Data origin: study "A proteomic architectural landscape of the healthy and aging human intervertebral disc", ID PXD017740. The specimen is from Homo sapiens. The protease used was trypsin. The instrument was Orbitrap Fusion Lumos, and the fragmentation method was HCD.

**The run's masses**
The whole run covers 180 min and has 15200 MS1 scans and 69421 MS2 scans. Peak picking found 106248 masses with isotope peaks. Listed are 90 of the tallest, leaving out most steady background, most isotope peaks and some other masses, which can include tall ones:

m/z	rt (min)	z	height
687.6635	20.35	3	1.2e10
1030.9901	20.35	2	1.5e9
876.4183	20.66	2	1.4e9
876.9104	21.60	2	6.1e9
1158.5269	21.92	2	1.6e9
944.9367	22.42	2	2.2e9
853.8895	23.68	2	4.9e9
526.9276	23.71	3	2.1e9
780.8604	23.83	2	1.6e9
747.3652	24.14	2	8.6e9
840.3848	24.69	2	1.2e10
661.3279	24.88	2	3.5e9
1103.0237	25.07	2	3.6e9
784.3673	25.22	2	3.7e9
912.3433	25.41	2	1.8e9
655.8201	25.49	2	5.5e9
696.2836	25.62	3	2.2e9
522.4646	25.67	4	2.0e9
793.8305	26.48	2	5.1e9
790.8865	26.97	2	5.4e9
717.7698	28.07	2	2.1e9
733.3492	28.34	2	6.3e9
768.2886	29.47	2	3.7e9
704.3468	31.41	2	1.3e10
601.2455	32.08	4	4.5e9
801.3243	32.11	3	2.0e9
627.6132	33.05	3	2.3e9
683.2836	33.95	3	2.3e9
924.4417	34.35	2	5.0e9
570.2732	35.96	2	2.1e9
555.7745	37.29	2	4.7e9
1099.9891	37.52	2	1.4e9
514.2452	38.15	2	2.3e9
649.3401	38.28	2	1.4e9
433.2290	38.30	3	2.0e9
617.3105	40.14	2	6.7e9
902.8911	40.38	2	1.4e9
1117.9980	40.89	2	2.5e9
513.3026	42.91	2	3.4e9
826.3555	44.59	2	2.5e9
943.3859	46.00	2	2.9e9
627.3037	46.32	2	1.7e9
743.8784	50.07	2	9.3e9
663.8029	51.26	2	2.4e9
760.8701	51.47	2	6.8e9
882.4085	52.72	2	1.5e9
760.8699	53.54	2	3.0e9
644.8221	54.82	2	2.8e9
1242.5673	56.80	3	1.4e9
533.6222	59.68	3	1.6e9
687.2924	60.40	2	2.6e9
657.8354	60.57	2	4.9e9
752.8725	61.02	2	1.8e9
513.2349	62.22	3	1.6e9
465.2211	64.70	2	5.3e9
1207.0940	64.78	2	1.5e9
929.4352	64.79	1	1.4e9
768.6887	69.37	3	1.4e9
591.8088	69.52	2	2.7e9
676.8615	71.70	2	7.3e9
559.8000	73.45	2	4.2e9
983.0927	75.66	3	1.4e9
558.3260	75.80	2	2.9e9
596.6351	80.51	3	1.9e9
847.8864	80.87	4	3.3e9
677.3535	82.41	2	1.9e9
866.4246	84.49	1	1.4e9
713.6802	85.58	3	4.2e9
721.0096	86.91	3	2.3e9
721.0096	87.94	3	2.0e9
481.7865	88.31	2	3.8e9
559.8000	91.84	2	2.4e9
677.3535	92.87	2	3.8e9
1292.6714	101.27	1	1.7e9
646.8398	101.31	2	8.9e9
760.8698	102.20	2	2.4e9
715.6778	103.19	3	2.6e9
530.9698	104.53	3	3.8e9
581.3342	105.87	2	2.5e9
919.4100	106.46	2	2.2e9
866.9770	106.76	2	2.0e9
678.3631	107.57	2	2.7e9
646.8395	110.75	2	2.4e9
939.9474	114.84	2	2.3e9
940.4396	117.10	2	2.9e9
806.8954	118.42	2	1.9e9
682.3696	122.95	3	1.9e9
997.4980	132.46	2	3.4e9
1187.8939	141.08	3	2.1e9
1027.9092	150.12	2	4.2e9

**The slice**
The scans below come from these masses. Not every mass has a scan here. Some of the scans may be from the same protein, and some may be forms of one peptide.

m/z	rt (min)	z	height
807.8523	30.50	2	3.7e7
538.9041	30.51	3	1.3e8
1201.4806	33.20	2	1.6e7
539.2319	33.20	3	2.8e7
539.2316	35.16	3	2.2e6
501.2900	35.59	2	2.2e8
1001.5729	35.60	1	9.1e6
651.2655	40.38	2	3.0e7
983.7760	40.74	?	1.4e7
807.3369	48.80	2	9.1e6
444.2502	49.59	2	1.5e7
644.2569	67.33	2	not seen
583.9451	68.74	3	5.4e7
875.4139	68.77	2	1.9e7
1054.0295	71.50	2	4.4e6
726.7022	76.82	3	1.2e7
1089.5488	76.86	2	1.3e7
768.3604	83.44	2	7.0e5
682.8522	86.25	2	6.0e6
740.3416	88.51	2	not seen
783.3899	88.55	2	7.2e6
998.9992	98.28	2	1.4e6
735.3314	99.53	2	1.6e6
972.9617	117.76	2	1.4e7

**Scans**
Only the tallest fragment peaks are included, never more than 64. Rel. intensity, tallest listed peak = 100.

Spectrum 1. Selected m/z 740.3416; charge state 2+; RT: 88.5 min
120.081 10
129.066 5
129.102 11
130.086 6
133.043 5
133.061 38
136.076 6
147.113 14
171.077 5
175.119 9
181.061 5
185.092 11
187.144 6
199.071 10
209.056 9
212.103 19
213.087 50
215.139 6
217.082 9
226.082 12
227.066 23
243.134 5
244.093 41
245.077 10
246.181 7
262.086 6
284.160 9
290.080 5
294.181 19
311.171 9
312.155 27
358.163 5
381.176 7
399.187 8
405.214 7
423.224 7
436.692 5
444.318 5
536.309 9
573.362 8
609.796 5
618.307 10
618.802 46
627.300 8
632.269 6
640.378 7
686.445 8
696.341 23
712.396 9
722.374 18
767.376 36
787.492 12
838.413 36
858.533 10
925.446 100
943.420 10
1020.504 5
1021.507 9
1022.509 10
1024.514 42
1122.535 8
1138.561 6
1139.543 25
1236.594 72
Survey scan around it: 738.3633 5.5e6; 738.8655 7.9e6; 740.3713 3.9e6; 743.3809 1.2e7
Fragment annotation: 147.113 y1; 294.181 y2; 423.224 y3; 536.309 y4; 696.341 y5; 767.376 y6; 838.413 y7; 925.446 y8; 1024.514 y9; 1139.543 y10; 1236.594 y11; 618.802 y11^2; 244.093 b2; 129.102 y1-H2O; 130.086 y1-NH3; 405.214 y3-H2O; 609.796 y11-H2O^2; 226.082 b2-H2O; 227.066 b2-NH3; 185.092 internal PN(deam)-CO; 213.087 internal PN(deam); 215.139 internal LE-CO; 243.134 internal LE; 312.155 internal PN(deam)V; 399.187 internal PN(deam)VS; 120.081 immonium F; 133.043 immonium C(cam)
Likeliest peptide: DQPN(deam)VSAAC(cam)LEFK
Confidence in the match: 0.99
Could also be: none close

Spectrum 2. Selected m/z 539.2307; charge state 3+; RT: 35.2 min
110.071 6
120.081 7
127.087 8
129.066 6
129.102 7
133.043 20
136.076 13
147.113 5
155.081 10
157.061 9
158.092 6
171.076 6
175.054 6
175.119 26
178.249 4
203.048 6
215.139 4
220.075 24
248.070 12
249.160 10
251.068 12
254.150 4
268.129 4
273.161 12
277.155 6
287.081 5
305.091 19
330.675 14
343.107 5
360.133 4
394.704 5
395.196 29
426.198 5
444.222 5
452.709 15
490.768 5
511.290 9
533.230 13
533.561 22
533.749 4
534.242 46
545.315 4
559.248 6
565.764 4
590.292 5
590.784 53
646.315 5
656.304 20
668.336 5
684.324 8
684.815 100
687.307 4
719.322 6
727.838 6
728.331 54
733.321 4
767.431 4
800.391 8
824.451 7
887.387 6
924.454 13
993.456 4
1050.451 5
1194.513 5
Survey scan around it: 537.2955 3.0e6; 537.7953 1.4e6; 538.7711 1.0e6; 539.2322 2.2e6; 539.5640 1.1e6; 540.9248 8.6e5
Fragment annotation: 175.119 y1; 545.315 y4; 273.161 y4^2; 330.675 y5^2; 395.196 y6^2; 452.709 y7^2; 534.242 y8^2; 590.784 y9^2; 656.304 y10^2; 684.815 y11^2; 728.331 y12^2; 248.070 b2; 305.091 b3; 158.092 y1-NH3; 887.387 y7-NH3; 1050.451 y8-NH3; 719.322 y12-H2O^2; 287.081 b3-H2O; 133.043 a1; 220.075 a2; 533.230 parent-H2O^3; 533.561 parent-NH3^3; 249.160 internal LY-CO; 277.155 internal LY; 136.076 immonium Y
Likeliest peptide: C(cam)SGMLYDQ(deam)DRVDR
Confidence in the match: 0.98
Could also be: none close

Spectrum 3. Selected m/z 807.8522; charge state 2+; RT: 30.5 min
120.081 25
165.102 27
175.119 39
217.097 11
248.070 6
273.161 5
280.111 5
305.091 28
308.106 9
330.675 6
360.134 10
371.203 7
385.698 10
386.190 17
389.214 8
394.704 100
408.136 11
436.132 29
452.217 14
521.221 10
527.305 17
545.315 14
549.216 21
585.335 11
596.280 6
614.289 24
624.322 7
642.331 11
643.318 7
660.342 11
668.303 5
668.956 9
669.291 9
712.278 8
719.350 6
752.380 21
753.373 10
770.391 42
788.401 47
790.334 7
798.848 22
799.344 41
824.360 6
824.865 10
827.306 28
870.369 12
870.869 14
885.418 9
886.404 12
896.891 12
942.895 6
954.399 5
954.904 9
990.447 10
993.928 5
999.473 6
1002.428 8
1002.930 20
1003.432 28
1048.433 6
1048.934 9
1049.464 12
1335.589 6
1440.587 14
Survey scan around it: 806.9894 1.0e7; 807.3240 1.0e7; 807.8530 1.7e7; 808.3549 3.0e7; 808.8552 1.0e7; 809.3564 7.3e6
Against scan 2, this peptide measures about 0.98 Da lighter. The peaks in common include that scan's b2, b3, y1 and y4. Shifted by that mass, divided by the ion's charge: scan 2's y6^2 to 394.704, y7^2 to 452.217.
Fragment annotation: 175.119 y1; 389.214 y3; 545.315 y4; 660.342 y5; 788.401 y6; 394.704 y6^2; 452.217 y7^2; 248.070 b2; 305.091 b3; 436.132 b4; 549.216 b5; 712.278 b6; 827.306 b7; 1440.587 b12; 371.203 y3-H2O; 527.305 y4-H2O; 642.331 y5-H2O; 643.318 y5-NH3; 770.391 y6-H2O; 385.698 y6-H2O^2; 386.190 y6-NH3^2; 885.418 y7-H2O; 886.404 y7-NH3; 1049.464 y8-NH3; 408.136 a4; 521.221 a5; 798.848 parent-H2O^2; 799.344 parent-NH3^2
Likeliest peptide: C(cam)SGMLYDQDRVDR
Confidence in the match: 0.99
Could also be: none close

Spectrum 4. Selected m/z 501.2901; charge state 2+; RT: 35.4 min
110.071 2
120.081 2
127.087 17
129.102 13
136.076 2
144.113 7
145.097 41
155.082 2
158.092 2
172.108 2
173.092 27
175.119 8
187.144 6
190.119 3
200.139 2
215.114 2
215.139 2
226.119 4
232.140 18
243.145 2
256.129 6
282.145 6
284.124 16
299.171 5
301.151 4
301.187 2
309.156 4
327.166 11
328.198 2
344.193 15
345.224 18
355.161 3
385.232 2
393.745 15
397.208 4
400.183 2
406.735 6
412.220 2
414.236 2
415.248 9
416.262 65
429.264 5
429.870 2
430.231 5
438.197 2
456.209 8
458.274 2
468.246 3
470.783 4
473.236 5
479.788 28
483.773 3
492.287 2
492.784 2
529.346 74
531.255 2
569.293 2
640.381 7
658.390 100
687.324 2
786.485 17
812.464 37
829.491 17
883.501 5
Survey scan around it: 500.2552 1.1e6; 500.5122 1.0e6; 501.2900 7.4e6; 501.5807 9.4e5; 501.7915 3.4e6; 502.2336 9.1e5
Fragment annotation: 175.119 y1; 232.140 y2; 345.224 y3; 416.262 y4; 529.346 y5; 658.390 y6; 829.491 y7; 415.248 y7^2; 173.092 b2; 344.193 b3; 473.236 b4; 414.236 b8^2; 158.092 y1-NH3; 215.114 y2-NH3; 328.198 y3-NH3; 640.381 y6-H2O; 812.464 y7-NH3; 406.735 y7-NH3^2; 883.501 y8-NH3; 155.082 b2-H2O; 327.166 b3-NH3; 456.209 b4-NH3; 569.293 b5-NH3; 145.097 a2; 492.287 parent-H2O^2; 243.145 internal AK(carb); 301.151 internal K(carb)E; 492.784 parent-H2O^2 13C
Likeliest peptide: TAK(carb)EIALGR
Confidence in the match: 0.90
Could also be: none close

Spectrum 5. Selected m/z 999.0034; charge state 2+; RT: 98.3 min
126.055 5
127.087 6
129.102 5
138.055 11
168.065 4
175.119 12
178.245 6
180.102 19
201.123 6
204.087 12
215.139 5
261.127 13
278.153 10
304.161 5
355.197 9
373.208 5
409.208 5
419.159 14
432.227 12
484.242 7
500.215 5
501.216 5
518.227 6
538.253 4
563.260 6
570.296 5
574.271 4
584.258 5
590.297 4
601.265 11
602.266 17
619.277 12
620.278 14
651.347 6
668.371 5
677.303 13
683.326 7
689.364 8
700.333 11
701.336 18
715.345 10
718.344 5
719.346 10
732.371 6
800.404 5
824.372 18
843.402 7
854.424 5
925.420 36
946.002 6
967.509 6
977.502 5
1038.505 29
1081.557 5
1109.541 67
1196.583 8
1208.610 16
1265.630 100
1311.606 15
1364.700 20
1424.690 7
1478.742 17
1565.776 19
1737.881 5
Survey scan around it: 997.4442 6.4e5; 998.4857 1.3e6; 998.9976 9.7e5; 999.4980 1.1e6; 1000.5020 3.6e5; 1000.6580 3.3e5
Fragment annotation: 175.119 y1; 304.161 y2; 563.260 y4; 677.303 y5; 824.372 y6; 925.420 y7; 1038.505 y8; 1109.541 y9; 1208.610 y10; 1265.630 y11; 1364.700 y12; 1478.742 y13; 1565.776 y14; 261.127 b2; 432.227 b3; 732.371 b6; 668.371 b6-CH4SO; 715.345 b6-NH3; 215.139 internal LT
Likeliest peptide: IM(ox)K(carb)SNVGVALTFNC(cam)VER
Confidence in the match: 0.90
Could also be: none close

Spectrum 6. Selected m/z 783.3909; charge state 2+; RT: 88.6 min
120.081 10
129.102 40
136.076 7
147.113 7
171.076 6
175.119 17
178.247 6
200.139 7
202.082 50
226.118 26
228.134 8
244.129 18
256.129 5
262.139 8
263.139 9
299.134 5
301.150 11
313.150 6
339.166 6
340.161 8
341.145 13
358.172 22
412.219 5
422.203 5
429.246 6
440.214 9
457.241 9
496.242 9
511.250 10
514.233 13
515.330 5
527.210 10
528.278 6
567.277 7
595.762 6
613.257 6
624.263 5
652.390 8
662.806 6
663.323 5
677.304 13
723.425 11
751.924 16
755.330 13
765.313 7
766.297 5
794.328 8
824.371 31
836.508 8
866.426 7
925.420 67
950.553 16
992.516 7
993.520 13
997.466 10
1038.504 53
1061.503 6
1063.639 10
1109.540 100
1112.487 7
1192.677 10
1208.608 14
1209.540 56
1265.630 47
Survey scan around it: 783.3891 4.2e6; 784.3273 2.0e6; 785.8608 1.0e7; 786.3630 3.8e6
Against scan 5, this peptide measures about 431.23 Da lighter. Recurring here: scan 5's y1, y5, y6, y7, y8, y9, y10 and y11. Shifted by that mass: that scan's b6 to 301.150 (b3 here).
Fragment annotation: 175.119 y1; 677.304 y5; 824.371 y6; 925.420 y7; 1038.504 y8; 1109.540 y9; 1208.608 y10; 1265.630 y11; 202.082 b2; 301.150 b3; 358.172 b4; 457.241 b5; 528.278 b6; 340.161 b4-H2O; 341.145 b4-NH3; 440.214 b5-NH3; 511.250 b6-NH3; 429.246 a5; 228.134 internal GVA; 120.081 immonium F
Likeliest peptide: SNVGVALTFNC(cam)VER
Confidence in the match: 0.99
Could also be: none close

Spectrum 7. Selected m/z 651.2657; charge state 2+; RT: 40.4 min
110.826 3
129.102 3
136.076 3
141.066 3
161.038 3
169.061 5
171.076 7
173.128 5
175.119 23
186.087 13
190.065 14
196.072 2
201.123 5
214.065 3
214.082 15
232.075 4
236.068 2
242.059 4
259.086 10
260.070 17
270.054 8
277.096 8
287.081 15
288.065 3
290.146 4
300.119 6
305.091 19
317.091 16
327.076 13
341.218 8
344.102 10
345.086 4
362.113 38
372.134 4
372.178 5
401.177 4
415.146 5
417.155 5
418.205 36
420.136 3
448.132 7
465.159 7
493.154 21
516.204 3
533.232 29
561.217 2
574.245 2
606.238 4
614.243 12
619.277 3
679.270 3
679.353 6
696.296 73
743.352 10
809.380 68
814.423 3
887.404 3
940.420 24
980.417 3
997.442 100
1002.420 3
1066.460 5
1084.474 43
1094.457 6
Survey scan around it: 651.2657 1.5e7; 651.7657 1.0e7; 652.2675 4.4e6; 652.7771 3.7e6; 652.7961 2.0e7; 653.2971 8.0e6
Fragment annotation: 175.119 y1; 290.146 y2; 418.205 y3; 533.232 y4; 696.296 y5; 809.380 y6; 940.420 y7; 997.442 y8; 1084.474 y9; 305.091 b2; 362.113 b3; 493.154 b4; 606.238 b5; 401.177 y3-NH3; 516.204 y4-NH3; 679.270 y5-NH3; 980.417 y8-NH3; 1066.460 y9-H2O; 287.081 b2-H2O; 344.102 b3-H2O; 190.065 a1; 277.096 a2; 465.159 a4; 136.076 immonium Y
Likeliest peptide: (cam)-C(cam)SGMLYDQDR
Confidence in the match: 0.75
Could also be: none close

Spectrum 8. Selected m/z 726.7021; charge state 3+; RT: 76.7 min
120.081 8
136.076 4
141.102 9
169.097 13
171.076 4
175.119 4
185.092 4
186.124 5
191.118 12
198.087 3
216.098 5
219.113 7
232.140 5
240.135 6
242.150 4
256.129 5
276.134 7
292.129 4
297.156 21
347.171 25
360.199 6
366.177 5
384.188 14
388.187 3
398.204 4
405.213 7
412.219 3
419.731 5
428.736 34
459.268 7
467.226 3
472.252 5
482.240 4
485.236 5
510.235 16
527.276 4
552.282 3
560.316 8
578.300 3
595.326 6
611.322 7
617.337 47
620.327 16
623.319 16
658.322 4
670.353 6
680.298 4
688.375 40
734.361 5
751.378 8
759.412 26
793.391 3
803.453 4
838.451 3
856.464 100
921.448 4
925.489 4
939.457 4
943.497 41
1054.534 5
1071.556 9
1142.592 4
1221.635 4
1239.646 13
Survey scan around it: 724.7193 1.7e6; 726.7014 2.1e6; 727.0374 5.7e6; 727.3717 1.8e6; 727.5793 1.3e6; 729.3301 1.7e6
Fragment annotation: 175.119 y1; 232.140 y2; 360.199 y3; 459.268 y4; 560.316 y5; 617.337 y6; 688.375 y7; 759.412 y8; 856.464 y9; 428.736 y9^2; 943.497 y10; 472.252 y10^2; 1071.556 y11; 1142.592 y12; 1239.646 y13; 620.327 y13^2; 219.113 b2; 347.171 b3; 510.235 b4; 623.319 b5; 751.378 b6; 939.457 b8; 838.451 y9-H2O; 419.731 y9-H2O^2; 925.489 y10-H2O; 1054.534 y11-NH3; 527.276 y11-H2O^2; 1221.635 y13-H2O; 611.322 y13-H2O^2; 921.448 b8-H2O; 191.118 a2; 482.240 a4; 595.326 a5; 141.102 internal PA-CO; 169.097 internal PA; 185.092 internal SP; 198.087 internal QS-H2O; 216.098 internal QS; 240.135 internal PAA; 242.150 internal LQ; 256.129 internal SPA; 276.134 internal FQ; 292.129 internal QY; 297.156 internal PAQ; 384.188 internal PAQS; 398.204 internal TPAQ; 405.213 internal QYL; 552.282 internal FQYL; 120.081 immonium F; 136.076 immonium Y
Likeliest peptide: AFQYLQSTPAQSPAAGTVQGR
Confidence in the match: 0.99
Could also be: none close

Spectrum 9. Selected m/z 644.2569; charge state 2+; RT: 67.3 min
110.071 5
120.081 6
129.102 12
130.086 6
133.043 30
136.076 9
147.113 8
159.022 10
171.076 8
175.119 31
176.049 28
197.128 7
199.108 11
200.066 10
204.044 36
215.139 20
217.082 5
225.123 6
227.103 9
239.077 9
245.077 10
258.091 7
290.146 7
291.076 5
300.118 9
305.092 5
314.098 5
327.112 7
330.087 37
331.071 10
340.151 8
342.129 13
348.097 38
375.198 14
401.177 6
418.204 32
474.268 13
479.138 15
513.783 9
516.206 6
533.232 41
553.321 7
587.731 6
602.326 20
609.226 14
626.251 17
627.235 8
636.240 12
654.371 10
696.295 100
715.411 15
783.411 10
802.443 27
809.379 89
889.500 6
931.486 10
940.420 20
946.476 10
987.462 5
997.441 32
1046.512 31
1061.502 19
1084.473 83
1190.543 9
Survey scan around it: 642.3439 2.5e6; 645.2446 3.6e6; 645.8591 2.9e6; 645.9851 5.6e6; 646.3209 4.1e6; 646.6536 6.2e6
Fragment annotation: 175.119 y1; 290.146 y2; 418.204 y3; 533.232 y4; 696.295 y5; 809.379 y6; 940.420 y7; 997.441 y8; 1084.473 y9; 204.044 b1; 291.076 b2; 348.097 b3; 479.138 b4; 401.177 y3-NH3; 516.206 y4-NH3; 330.087 b3-H2O; 176.049 a1; 133.043 immonium C(cam); 136.076 immonium Y
Likeliest peptide: (carb)-C(cam)SGMLYDQDR
Confidence in the match: 0.90
Could also be: none close

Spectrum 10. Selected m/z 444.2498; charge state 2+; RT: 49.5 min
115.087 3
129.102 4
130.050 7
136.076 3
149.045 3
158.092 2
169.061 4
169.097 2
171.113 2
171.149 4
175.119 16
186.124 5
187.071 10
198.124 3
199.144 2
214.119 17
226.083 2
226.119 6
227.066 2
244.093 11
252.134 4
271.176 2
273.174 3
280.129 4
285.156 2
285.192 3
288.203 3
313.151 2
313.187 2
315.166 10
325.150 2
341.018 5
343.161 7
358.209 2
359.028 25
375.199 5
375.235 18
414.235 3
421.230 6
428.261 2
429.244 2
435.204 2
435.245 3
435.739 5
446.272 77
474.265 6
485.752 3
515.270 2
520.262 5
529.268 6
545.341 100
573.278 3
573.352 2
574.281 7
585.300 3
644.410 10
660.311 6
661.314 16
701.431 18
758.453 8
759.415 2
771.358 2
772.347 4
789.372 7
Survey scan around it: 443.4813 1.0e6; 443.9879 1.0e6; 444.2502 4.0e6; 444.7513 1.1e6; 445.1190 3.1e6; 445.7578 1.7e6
Fragment annotation: 175.119 y1; 288.203 y2; 375.235 y3; 446.272 y4; 545.341 y5; 273.174 y5^2; 644.410 y6; 701.431 y7; 758.453 y8; 187.071 b2; 244.093 b3; 343.161 b4; 158.092 y1-NH3; 271.176 y2-NH3; 358.209 y3-NH3; 428.261 y4-H2O; 429.244 y4-NH3; 169.061 b2-H2O; 226.083 b3-H2O; 227.066 b3-NH3; 325.150 b4-H2O; 315.166 a4; 435.245 parent-H2O^2; 435.739 parent-NH3^2; 171.113 internal VA; 171.149 internal VV-CO; 199.144 internal VV; 214.119 internal GGV; 313.187 internal GGVV
Likeliest peptide: Q(deam)GGVVASLR
Confidence in the match: 0.99
Could also be: none close

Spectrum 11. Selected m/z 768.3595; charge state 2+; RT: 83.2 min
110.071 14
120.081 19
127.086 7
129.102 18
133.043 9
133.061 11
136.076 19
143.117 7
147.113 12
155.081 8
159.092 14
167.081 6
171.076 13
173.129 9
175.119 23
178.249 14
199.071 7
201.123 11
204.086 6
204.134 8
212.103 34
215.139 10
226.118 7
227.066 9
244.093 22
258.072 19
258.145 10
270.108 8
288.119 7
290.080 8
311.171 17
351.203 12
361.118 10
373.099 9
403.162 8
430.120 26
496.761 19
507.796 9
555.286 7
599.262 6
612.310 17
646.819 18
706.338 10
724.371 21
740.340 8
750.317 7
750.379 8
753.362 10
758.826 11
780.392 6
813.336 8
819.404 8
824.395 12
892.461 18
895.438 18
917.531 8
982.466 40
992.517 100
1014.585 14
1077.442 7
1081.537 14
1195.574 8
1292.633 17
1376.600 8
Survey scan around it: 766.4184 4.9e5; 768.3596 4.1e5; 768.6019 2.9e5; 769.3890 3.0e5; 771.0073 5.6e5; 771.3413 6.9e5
Fragment annotation: 147.113 y1; 753.362 y5; 824.395 y6; 895.438 y7; 982.466 y8; 1081.537 y9; 1195.574 y10; 1292.633 y11; 646.819 y11^2; 244.093 b2; 129.102 y1-H2O; 227.066 b2-NH3; 258.145 internal VSA; 311.171 internal PNV; 120.081 immonium F; 133.043 immonium C(cam)
Likeliest peptide: DQPNVSAAC(cam)LE(cam)FK
Confidence in the match: 0.35
Could also be: DQPNVSAAC(cam)LEFK(cam) (0.10)

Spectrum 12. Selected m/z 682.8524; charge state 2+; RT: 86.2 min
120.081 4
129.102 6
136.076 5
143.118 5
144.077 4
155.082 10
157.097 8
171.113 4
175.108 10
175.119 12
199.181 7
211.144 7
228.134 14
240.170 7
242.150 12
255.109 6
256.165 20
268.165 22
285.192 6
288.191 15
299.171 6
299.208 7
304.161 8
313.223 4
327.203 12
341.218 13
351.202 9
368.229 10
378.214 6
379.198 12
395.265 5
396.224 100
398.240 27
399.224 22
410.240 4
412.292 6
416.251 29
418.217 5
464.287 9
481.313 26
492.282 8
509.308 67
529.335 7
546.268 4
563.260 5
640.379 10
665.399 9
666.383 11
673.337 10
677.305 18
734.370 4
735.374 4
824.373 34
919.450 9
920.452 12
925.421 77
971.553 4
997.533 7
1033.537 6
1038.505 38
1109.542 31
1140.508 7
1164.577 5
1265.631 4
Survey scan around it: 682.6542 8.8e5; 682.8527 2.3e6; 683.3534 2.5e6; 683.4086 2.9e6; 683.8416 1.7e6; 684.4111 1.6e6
Against scan 6, this peptide measures about 201.08 Da lighter. Shared peaks include that scan's y1, y5, y6, y7, y8, y9 and y11. Shifted by that mass: that scan's b4 to 157.097 (b2 here), b5 to 256.165 (b3 here), b6 to 327.203 (b4 here).
Fragment annotation: 175.119 y1; 304.161 y2; 563.260 y4; 677.305 y5; 824.373 y6; 925.421 y7; 1038.505 y8; 1109.542 y9; 1265.631 y11; 157.097 b2; 256.165 b3; 327.203 b4; 546.268 y9-H2O^2; 129.102 a2; 299.208 a4; 228.134 internal GVA; 341.218 internal GVAL; 120.081 immonium F
Likeliest peptide: VGVALTFNC(cam)VER
Confidence in the match: 0.99
Could also be: none close

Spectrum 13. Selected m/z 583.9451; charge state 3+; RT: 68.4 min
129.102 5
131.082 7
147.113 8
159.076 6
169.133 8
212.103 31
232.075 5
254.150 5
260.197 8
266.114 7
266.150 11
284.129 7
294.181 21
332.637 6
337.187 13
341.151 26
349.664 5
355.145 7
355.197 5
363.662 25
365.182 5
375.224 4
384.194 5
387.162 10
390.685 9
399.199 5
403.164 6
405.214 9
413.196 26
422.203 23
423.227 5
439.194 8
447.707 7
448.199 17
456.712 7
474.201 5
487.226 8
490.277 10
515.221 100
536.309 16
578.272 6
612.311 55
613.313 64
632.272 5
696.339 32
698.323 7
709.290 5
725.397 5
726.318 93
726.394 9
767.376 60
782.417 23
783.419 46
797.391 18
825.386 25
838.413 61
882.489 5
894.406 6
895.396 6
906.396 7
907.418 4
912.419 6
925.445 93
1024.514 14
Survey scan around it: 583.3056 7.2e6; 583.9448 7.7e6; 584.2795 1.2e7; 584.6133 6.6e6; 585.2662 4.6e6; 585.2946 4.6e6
Compared with scan 1, this peptide measures about 270.14 Da heavier. Shared peaks include scan 1's y2, y3, y4, y5, y6, y7, y8 and y9.
Fragment annotation: 147.113 y1; 294.181 y2; 423.227 y3; 536.309 y4; 696.339 y5; 767.376 y6; 384.194 y6^2; 838.413 y7; 925.445 y8; 1024.514 y9; 387.162 b3; 515.221 b4; 726.318 b6; 363.662 b6^2; 825.386 b7; 413.196 b7^2; 912.419 b8; 456.712 b8^2; 129.102 y1-H2O; 405.214 y3-H2O; 709.290 b6-NH3; 355.145 b6-NH3^2; 894.406 b8-H2O; 895.396 b8-NH3; 447.707 b8-H2O^2; 448.199 b8-NH3^2; 487.226 a4; 698.323 a6; 797.391 a7; 578.272 parent-NH3^3; 131.082 internal SA-CO; 159.076 internal SA; 212.103 internal PN; 232.075 internal AC(cam); 403.164 internal C(cam)LE; 474.201 internal AC(cam)LE
Likeliest peptide: DRDQPNVSAAC(cam)LEFK
Confidence in the match: 0.99
Could also be: none close

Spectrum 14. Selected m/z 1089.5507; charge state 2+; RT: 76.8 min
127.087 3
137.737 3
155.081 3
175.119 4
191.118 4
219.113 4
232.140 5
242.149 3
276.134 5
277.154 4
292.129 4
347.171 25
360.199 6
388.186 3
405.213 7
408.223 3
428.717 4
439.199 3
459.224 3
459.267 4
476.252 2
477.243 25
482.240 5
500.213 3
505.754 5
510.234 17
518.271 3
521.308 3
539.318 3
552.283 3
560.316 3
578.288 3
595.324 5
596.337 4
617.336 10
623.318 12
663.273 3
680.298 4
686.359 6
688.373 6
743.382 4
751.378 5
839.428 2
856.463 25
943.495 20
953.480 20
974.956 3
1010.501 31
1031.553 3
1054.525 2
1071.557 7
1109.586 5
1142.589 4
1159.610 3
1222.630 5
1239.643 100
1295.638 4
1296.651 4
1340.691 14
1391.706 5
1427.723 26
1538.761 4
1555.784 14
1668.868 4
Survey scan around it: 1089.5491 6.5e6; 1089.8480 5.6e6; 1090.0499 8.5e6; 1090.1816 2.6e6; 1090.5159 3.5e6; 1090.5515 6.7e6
Same neutral mass as scan 8, in a different charge state and at about the same time. The peaks in common include that scan's y5, y6, y7, y9, y10, y11, y12 and y13.
Fragment annotation: 175.119 y1; 232.140 y2; 360.199 y3; 459.267 y4; 560.316 y5; 617.336 y6; 688.373 y7; 856.463 y9; 943.495 y10; 1071.557 y11; 1142.589 y12; 1239.643 y13; 1340.691 y14; 1427.723 y15; 1555.784 y16; 1668.868 y17; 219.113 b2; 347.171 b3; 510.234 b4; 623.318 b5; 751.378 b6; 1054.525 y11-NH3; 1538.761 y16-NH3; 191.118 a2; 482.240 a4; 595.324 a5; 242.149 internal LQ; 276.134 internal FQ; 277.154 internal YL; 292.129 internal QY; 405.213 internal QYL; 439.199 internal FQY; 552.283 internal FQYL
Likeliest peptide: AFQYLQSTPAQSPAAGTVQGR
Confidence in the match: 0.99
Could also be: none close

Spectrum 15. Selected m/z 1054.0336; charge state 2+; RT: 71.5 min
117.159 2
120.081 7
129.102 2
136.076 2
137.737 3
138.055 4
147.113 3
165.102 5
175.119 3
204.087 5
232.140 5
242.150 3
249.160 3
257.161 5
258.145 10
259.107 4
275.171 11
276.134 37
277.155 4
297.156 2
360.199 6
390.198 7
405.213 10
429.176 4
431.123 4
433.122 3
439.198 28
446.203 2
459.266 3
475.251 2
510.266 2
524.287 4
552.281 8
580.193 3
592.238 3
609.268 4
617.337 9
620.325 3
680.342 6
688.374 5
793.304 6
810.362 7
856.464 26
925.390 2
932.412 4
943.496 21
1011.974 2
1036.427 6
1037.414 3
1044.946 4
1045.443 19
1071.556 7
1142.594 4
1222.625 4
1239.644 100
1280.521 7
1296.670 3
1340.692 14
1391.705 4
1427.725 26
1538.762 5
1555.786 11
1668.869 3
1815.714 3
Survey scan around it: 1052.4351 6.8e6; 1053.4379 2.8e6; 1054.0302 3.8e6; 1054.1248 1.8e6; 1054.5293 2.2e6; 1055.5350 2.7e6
Compared with scan 8, the neutral mass is about 71.03 Da lighter. Shared peaks include scan 8's y6, y7, y9, y10, y11, y12, y13 and y13^2. Shifted by that mass: that scan's b3 to 276.134 (b2 here), b4 to 439.198 (b3 here), b5 to 552.281 (b4 here), b6 to 680.342 (b5 here).
Fragment annotation: 175.119 y1; 232.140 y2; 360.199 y3; 459.266 y4; 617.337 y6; 688.374 y7; 856.464 y9; 943.496 y10; 1071.556 y11; 1142.594 y12; 1239.644 y13; 620.325 y13^2; 1340.692 y14; 1427.725 y15; 1555.786 y16; 1668.869 y17; 276.134 b2; 439.198 b3; 552.281 b4; 680.342 b5; 1222.625 y13-NH3; 1538.762 y16-NH3; 259.107 b2-NH3; 524.287 a4; 242.150 internal LQ; 249.160 internal YL-CO; 258.145 internal GTV; 277.155 internal YL; 297.156 internal PAQ; 405.213 internal QYL; 120.081 immonium F; 136.076 immonium Y
Likeliest peptide: FQYLQSTPAQSPAAGTVQGR
Confidence in the match: 0.99
Could also be: none close

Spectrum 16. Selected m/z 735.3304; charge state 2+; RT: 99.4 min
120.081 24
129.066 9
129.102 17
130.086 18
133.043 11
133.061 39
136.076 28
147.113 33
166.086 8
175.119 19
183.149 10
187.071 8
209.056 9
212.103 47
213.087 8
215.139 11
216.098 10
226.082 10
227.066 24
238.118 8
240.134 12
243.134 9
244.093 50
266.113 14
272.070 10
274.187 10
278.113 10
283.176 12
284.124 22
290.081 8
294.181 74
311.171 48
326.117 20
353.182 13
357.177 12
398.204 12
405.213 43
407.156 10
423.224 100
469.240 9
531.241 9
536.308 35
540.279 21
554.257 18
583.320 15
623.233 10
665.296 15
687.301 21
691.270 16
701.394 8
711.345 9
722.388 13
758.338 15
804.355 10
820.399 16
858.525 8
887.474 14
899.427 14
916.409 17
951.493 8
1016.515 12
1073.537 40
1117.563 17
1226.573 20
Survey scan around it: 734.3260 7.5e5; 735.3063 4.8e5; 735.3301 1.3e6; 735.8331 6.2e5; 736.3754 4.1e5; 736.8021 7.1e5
Relative to scan 1, this peptide measures about 10.02 Da lighter. Recurring here: that scan's b2, y1, y2, y3 and y4. Shifted by that mass: scan 1's y11 to 1226.573.
Fragment annotation: 147.113 y1; 294.181 y2; 423.224 y3; 536.308 y4; 687.301 y5; 758.338 y6; 916.409 y8; 1226.573 y11; 244.093 b2; 554.257 b5; 129.102 y1-H2O; 130.086 y1-NH3; 405.213 y3-H2O; 226.082 b2-H2O; 227.066 b2-NH3; 216.098 a2; 212.103 internal PN; 215.139 internal LE-CO; 243.134 internal LE; 311.171 internal PNV; 398.204 internal PNVS; 469.240 internal PNVSA; 540.279 internal PNVSAA; 120.081 immonium F
Likeliest peptide: DQPNVSAAC(triox)LEFK
Confidence in the match: 0.90
Could also be: none close

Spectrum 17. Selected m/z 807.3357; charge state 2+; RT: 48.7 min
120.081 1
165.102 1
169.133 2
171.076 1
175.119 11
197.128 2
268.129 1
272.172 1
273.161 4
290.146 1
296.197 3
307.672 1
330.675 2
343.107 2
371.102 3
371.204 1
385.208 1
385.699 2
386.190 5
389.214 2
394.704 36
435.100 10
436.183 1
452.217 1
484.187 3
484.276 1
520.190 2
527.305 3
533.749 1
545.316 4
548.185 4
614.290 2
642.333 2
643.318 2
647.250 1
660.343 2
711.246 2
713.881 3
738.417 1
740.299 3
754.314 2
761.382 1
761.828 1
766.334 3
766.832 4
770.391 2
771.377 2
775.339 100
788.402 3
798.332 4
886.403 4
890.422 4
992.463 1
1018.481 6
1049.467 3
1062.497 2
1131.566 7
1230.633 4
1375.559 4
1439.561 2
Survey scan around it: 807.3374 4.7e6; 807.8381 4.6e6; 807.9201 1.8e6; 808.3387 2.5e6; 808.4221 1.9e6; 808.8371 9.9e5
Compared with scan 3, this peptide measures about 1.03 Da lighter. Shared peaks include that scan's y1, y3, y4, y5, y6, y6^2 and y7^2. Shifted by that mass: scan 3's b4 to 435.100, b5 to 548.185, b6 to 711.246, b12 to 1439.561.
Fragment annotation: 175.119 y1; 290.146 y2; 389.214 y3; 545.316 y4; 660.343 y5; 788.402 y6; 394.704 y6^2; 452.217 y7^2; 533.749 y8^2; 435.100 b4; 548.185 b5; 711.246 b6; 1439.561 b12; 371.204 y3-H2O; 527.305 y4-H2O; 642.333 y5-H2O; 643.318 y5-NH3; 770.391 y6-H2O; 771.377 y6-NH3; 385.699 y6-H2O^2; 386.190 y6-NH3^2; 886.403 y7-NH3; 1049.467 y8-NH3; 371.102 b4-CH4SO; 484.187 b5-CH4SO; 647.250 b6-CH4SO; 1375.559 b12-CH4SO; 520.190 a5; 775.339 parent-CH4SO^2; 798.332 parent-H2O^2
Likeliest peptide: C(pyrocam)SGM(ox)LYDQDRVDR
Confidence in the match: 0.70
Could also be: none close

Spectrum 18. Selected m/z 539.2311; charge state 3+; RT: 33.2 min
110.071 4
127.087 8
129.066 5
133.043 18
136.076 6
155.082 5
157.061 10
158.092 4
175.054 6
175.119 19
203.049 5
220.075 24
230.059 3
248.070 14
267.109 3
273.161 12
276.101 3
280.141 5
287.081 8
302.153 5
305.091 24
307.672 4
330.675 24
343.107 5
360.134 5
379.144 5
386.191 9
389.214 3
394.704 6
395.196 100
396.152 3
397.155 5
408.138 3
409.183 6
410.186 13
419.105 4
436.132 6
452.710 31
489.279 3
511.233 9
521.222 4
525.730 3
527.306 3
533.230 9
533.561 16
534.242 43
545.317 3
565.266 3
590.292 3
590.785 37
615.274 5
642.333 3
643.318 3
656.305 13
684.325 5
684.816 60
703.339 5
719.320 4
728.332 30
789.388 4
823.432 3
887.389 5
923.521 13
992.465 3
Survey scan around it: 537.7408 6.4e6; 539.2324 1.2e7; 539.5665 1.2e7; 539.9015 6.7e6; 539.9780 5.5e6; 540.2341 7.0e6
Same precursor as scan 2, but 2 min earlier. Recurring here: that scan's y5^2, y6^2, y7^2, y8^2, y9^2, y10^2, y11^2 and y12^2.
Fragment annotation: 175.119 y1; 389.214 y3; 545.317 y4; 273.161 y4^2; 330.675 y5^2; 789.388 y6; 395.196 y6^2; 452.710 y7^2; 534.242 y8^2; 590.785 y9^2; 656.305 y10^2; 684.816 y11^2; 728.332 y12^2; 248.070 b2; 305.091 b3; 436.132 b4; 158.092 y1-NH3; 527.306 y4-H2O; 642.333 y5-H2O; 643.318 y5-NH3; 386.191 y6-H2O^2; 887.389 y7-NH3; 525.730 y8-NH3^2; 719.320 y12-H2O^2; 230.059 b2-H2O; 287.081 b3-H2O; 133.043 a1; 220.075 a2; 408.138 a4; 533.230 parent-H2O^3; 533.561 parent-NH3^3; 276.101 internal SGM; 302.153 internal GML; 521.222 internal LYDQ(deam); 136.076 immonium Y
Likeliest peptide: C(cam)SGMLYDQ(deam)DRVDR
Confidence in the match: 0.99
Could also be: none close

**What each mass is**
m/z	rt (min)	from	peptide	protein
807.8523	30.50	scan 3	C(cam)SGMLYDQDRVDR	CILP
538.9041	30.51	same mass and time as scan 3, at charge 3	C(cam)SGMLYDQDRVDR	CILP
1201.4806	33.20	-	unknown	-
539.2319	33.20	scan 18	C(cam)SGMLYDQ(deam)DRVDR	CILP
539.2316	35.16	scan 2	C(cam)SGMLYDQ(deam)DRVDR	CILP
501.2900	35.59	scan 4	TAK(carb)EIALGR	CILP
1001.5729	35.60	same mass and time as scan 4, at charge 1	TAK(carb)EIALGR	CILP
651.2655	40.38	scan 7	(cam)-C(cam)SGMLYDQDR (uncertain)	CILP, if the peptide is right
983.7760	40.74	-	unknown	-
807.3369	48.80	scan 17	C(pyrocam)SGM(ox)LYDQDRVDR (uncertain)	CILP, if the peptide is right
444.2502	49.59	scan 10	Q(deam)GGVVASLR	CILP
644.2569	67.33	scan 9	(carb)-C(cam)SGMLYDQDR	CILP
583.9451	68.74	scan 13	DRDQPNVSAAC(cam)LEFK	CILP
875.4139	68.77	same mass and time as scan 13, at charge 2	DRDQPNVSAAC(cam)LEFK	CILP
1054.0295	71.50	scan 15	FQYLQSTPAQSPAAGTVQGR	CILP
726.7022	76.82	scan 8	AFQYLQSTPAQSPAAGTVQGR	CILP
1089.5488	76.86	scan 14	AFQYLQSTPAQSPAAGTVQGR	CILP
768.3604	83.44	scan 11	DQPNVSAAC(cam)LE(cam)FK (only a guess)	CILP, if the peptide is right
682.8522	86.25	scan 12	VGVALTFNC(cam)VER	CILP
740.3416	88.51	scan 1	DQPN(deam)VSAAC(cam)LEFK	CILP
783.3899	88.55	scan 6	SNVGVALTFNC(cam)VER	CILP
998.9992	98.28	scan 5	IM(ox)K(carb)SNVGVALTFNC(cam)VER	CILP
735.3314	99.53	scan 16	DQPNVSAAC(triox)LEFK	CILP
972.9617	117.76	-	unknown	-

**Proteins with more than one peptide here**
- Scans 1, 2, 3, 4, 5, 6, 8, 9, 10, 12, 13, 14, 15, 16 and 18: 11 peptides of Cartilage intermediate layer protein 1 (CILP, O75339). These scans cover residues 995-1022, 1086-1094, 1106-1122, 1129-1149 and 1165-1173 of its 1184 residues. Scans 7, 11 and 17 may belong here too.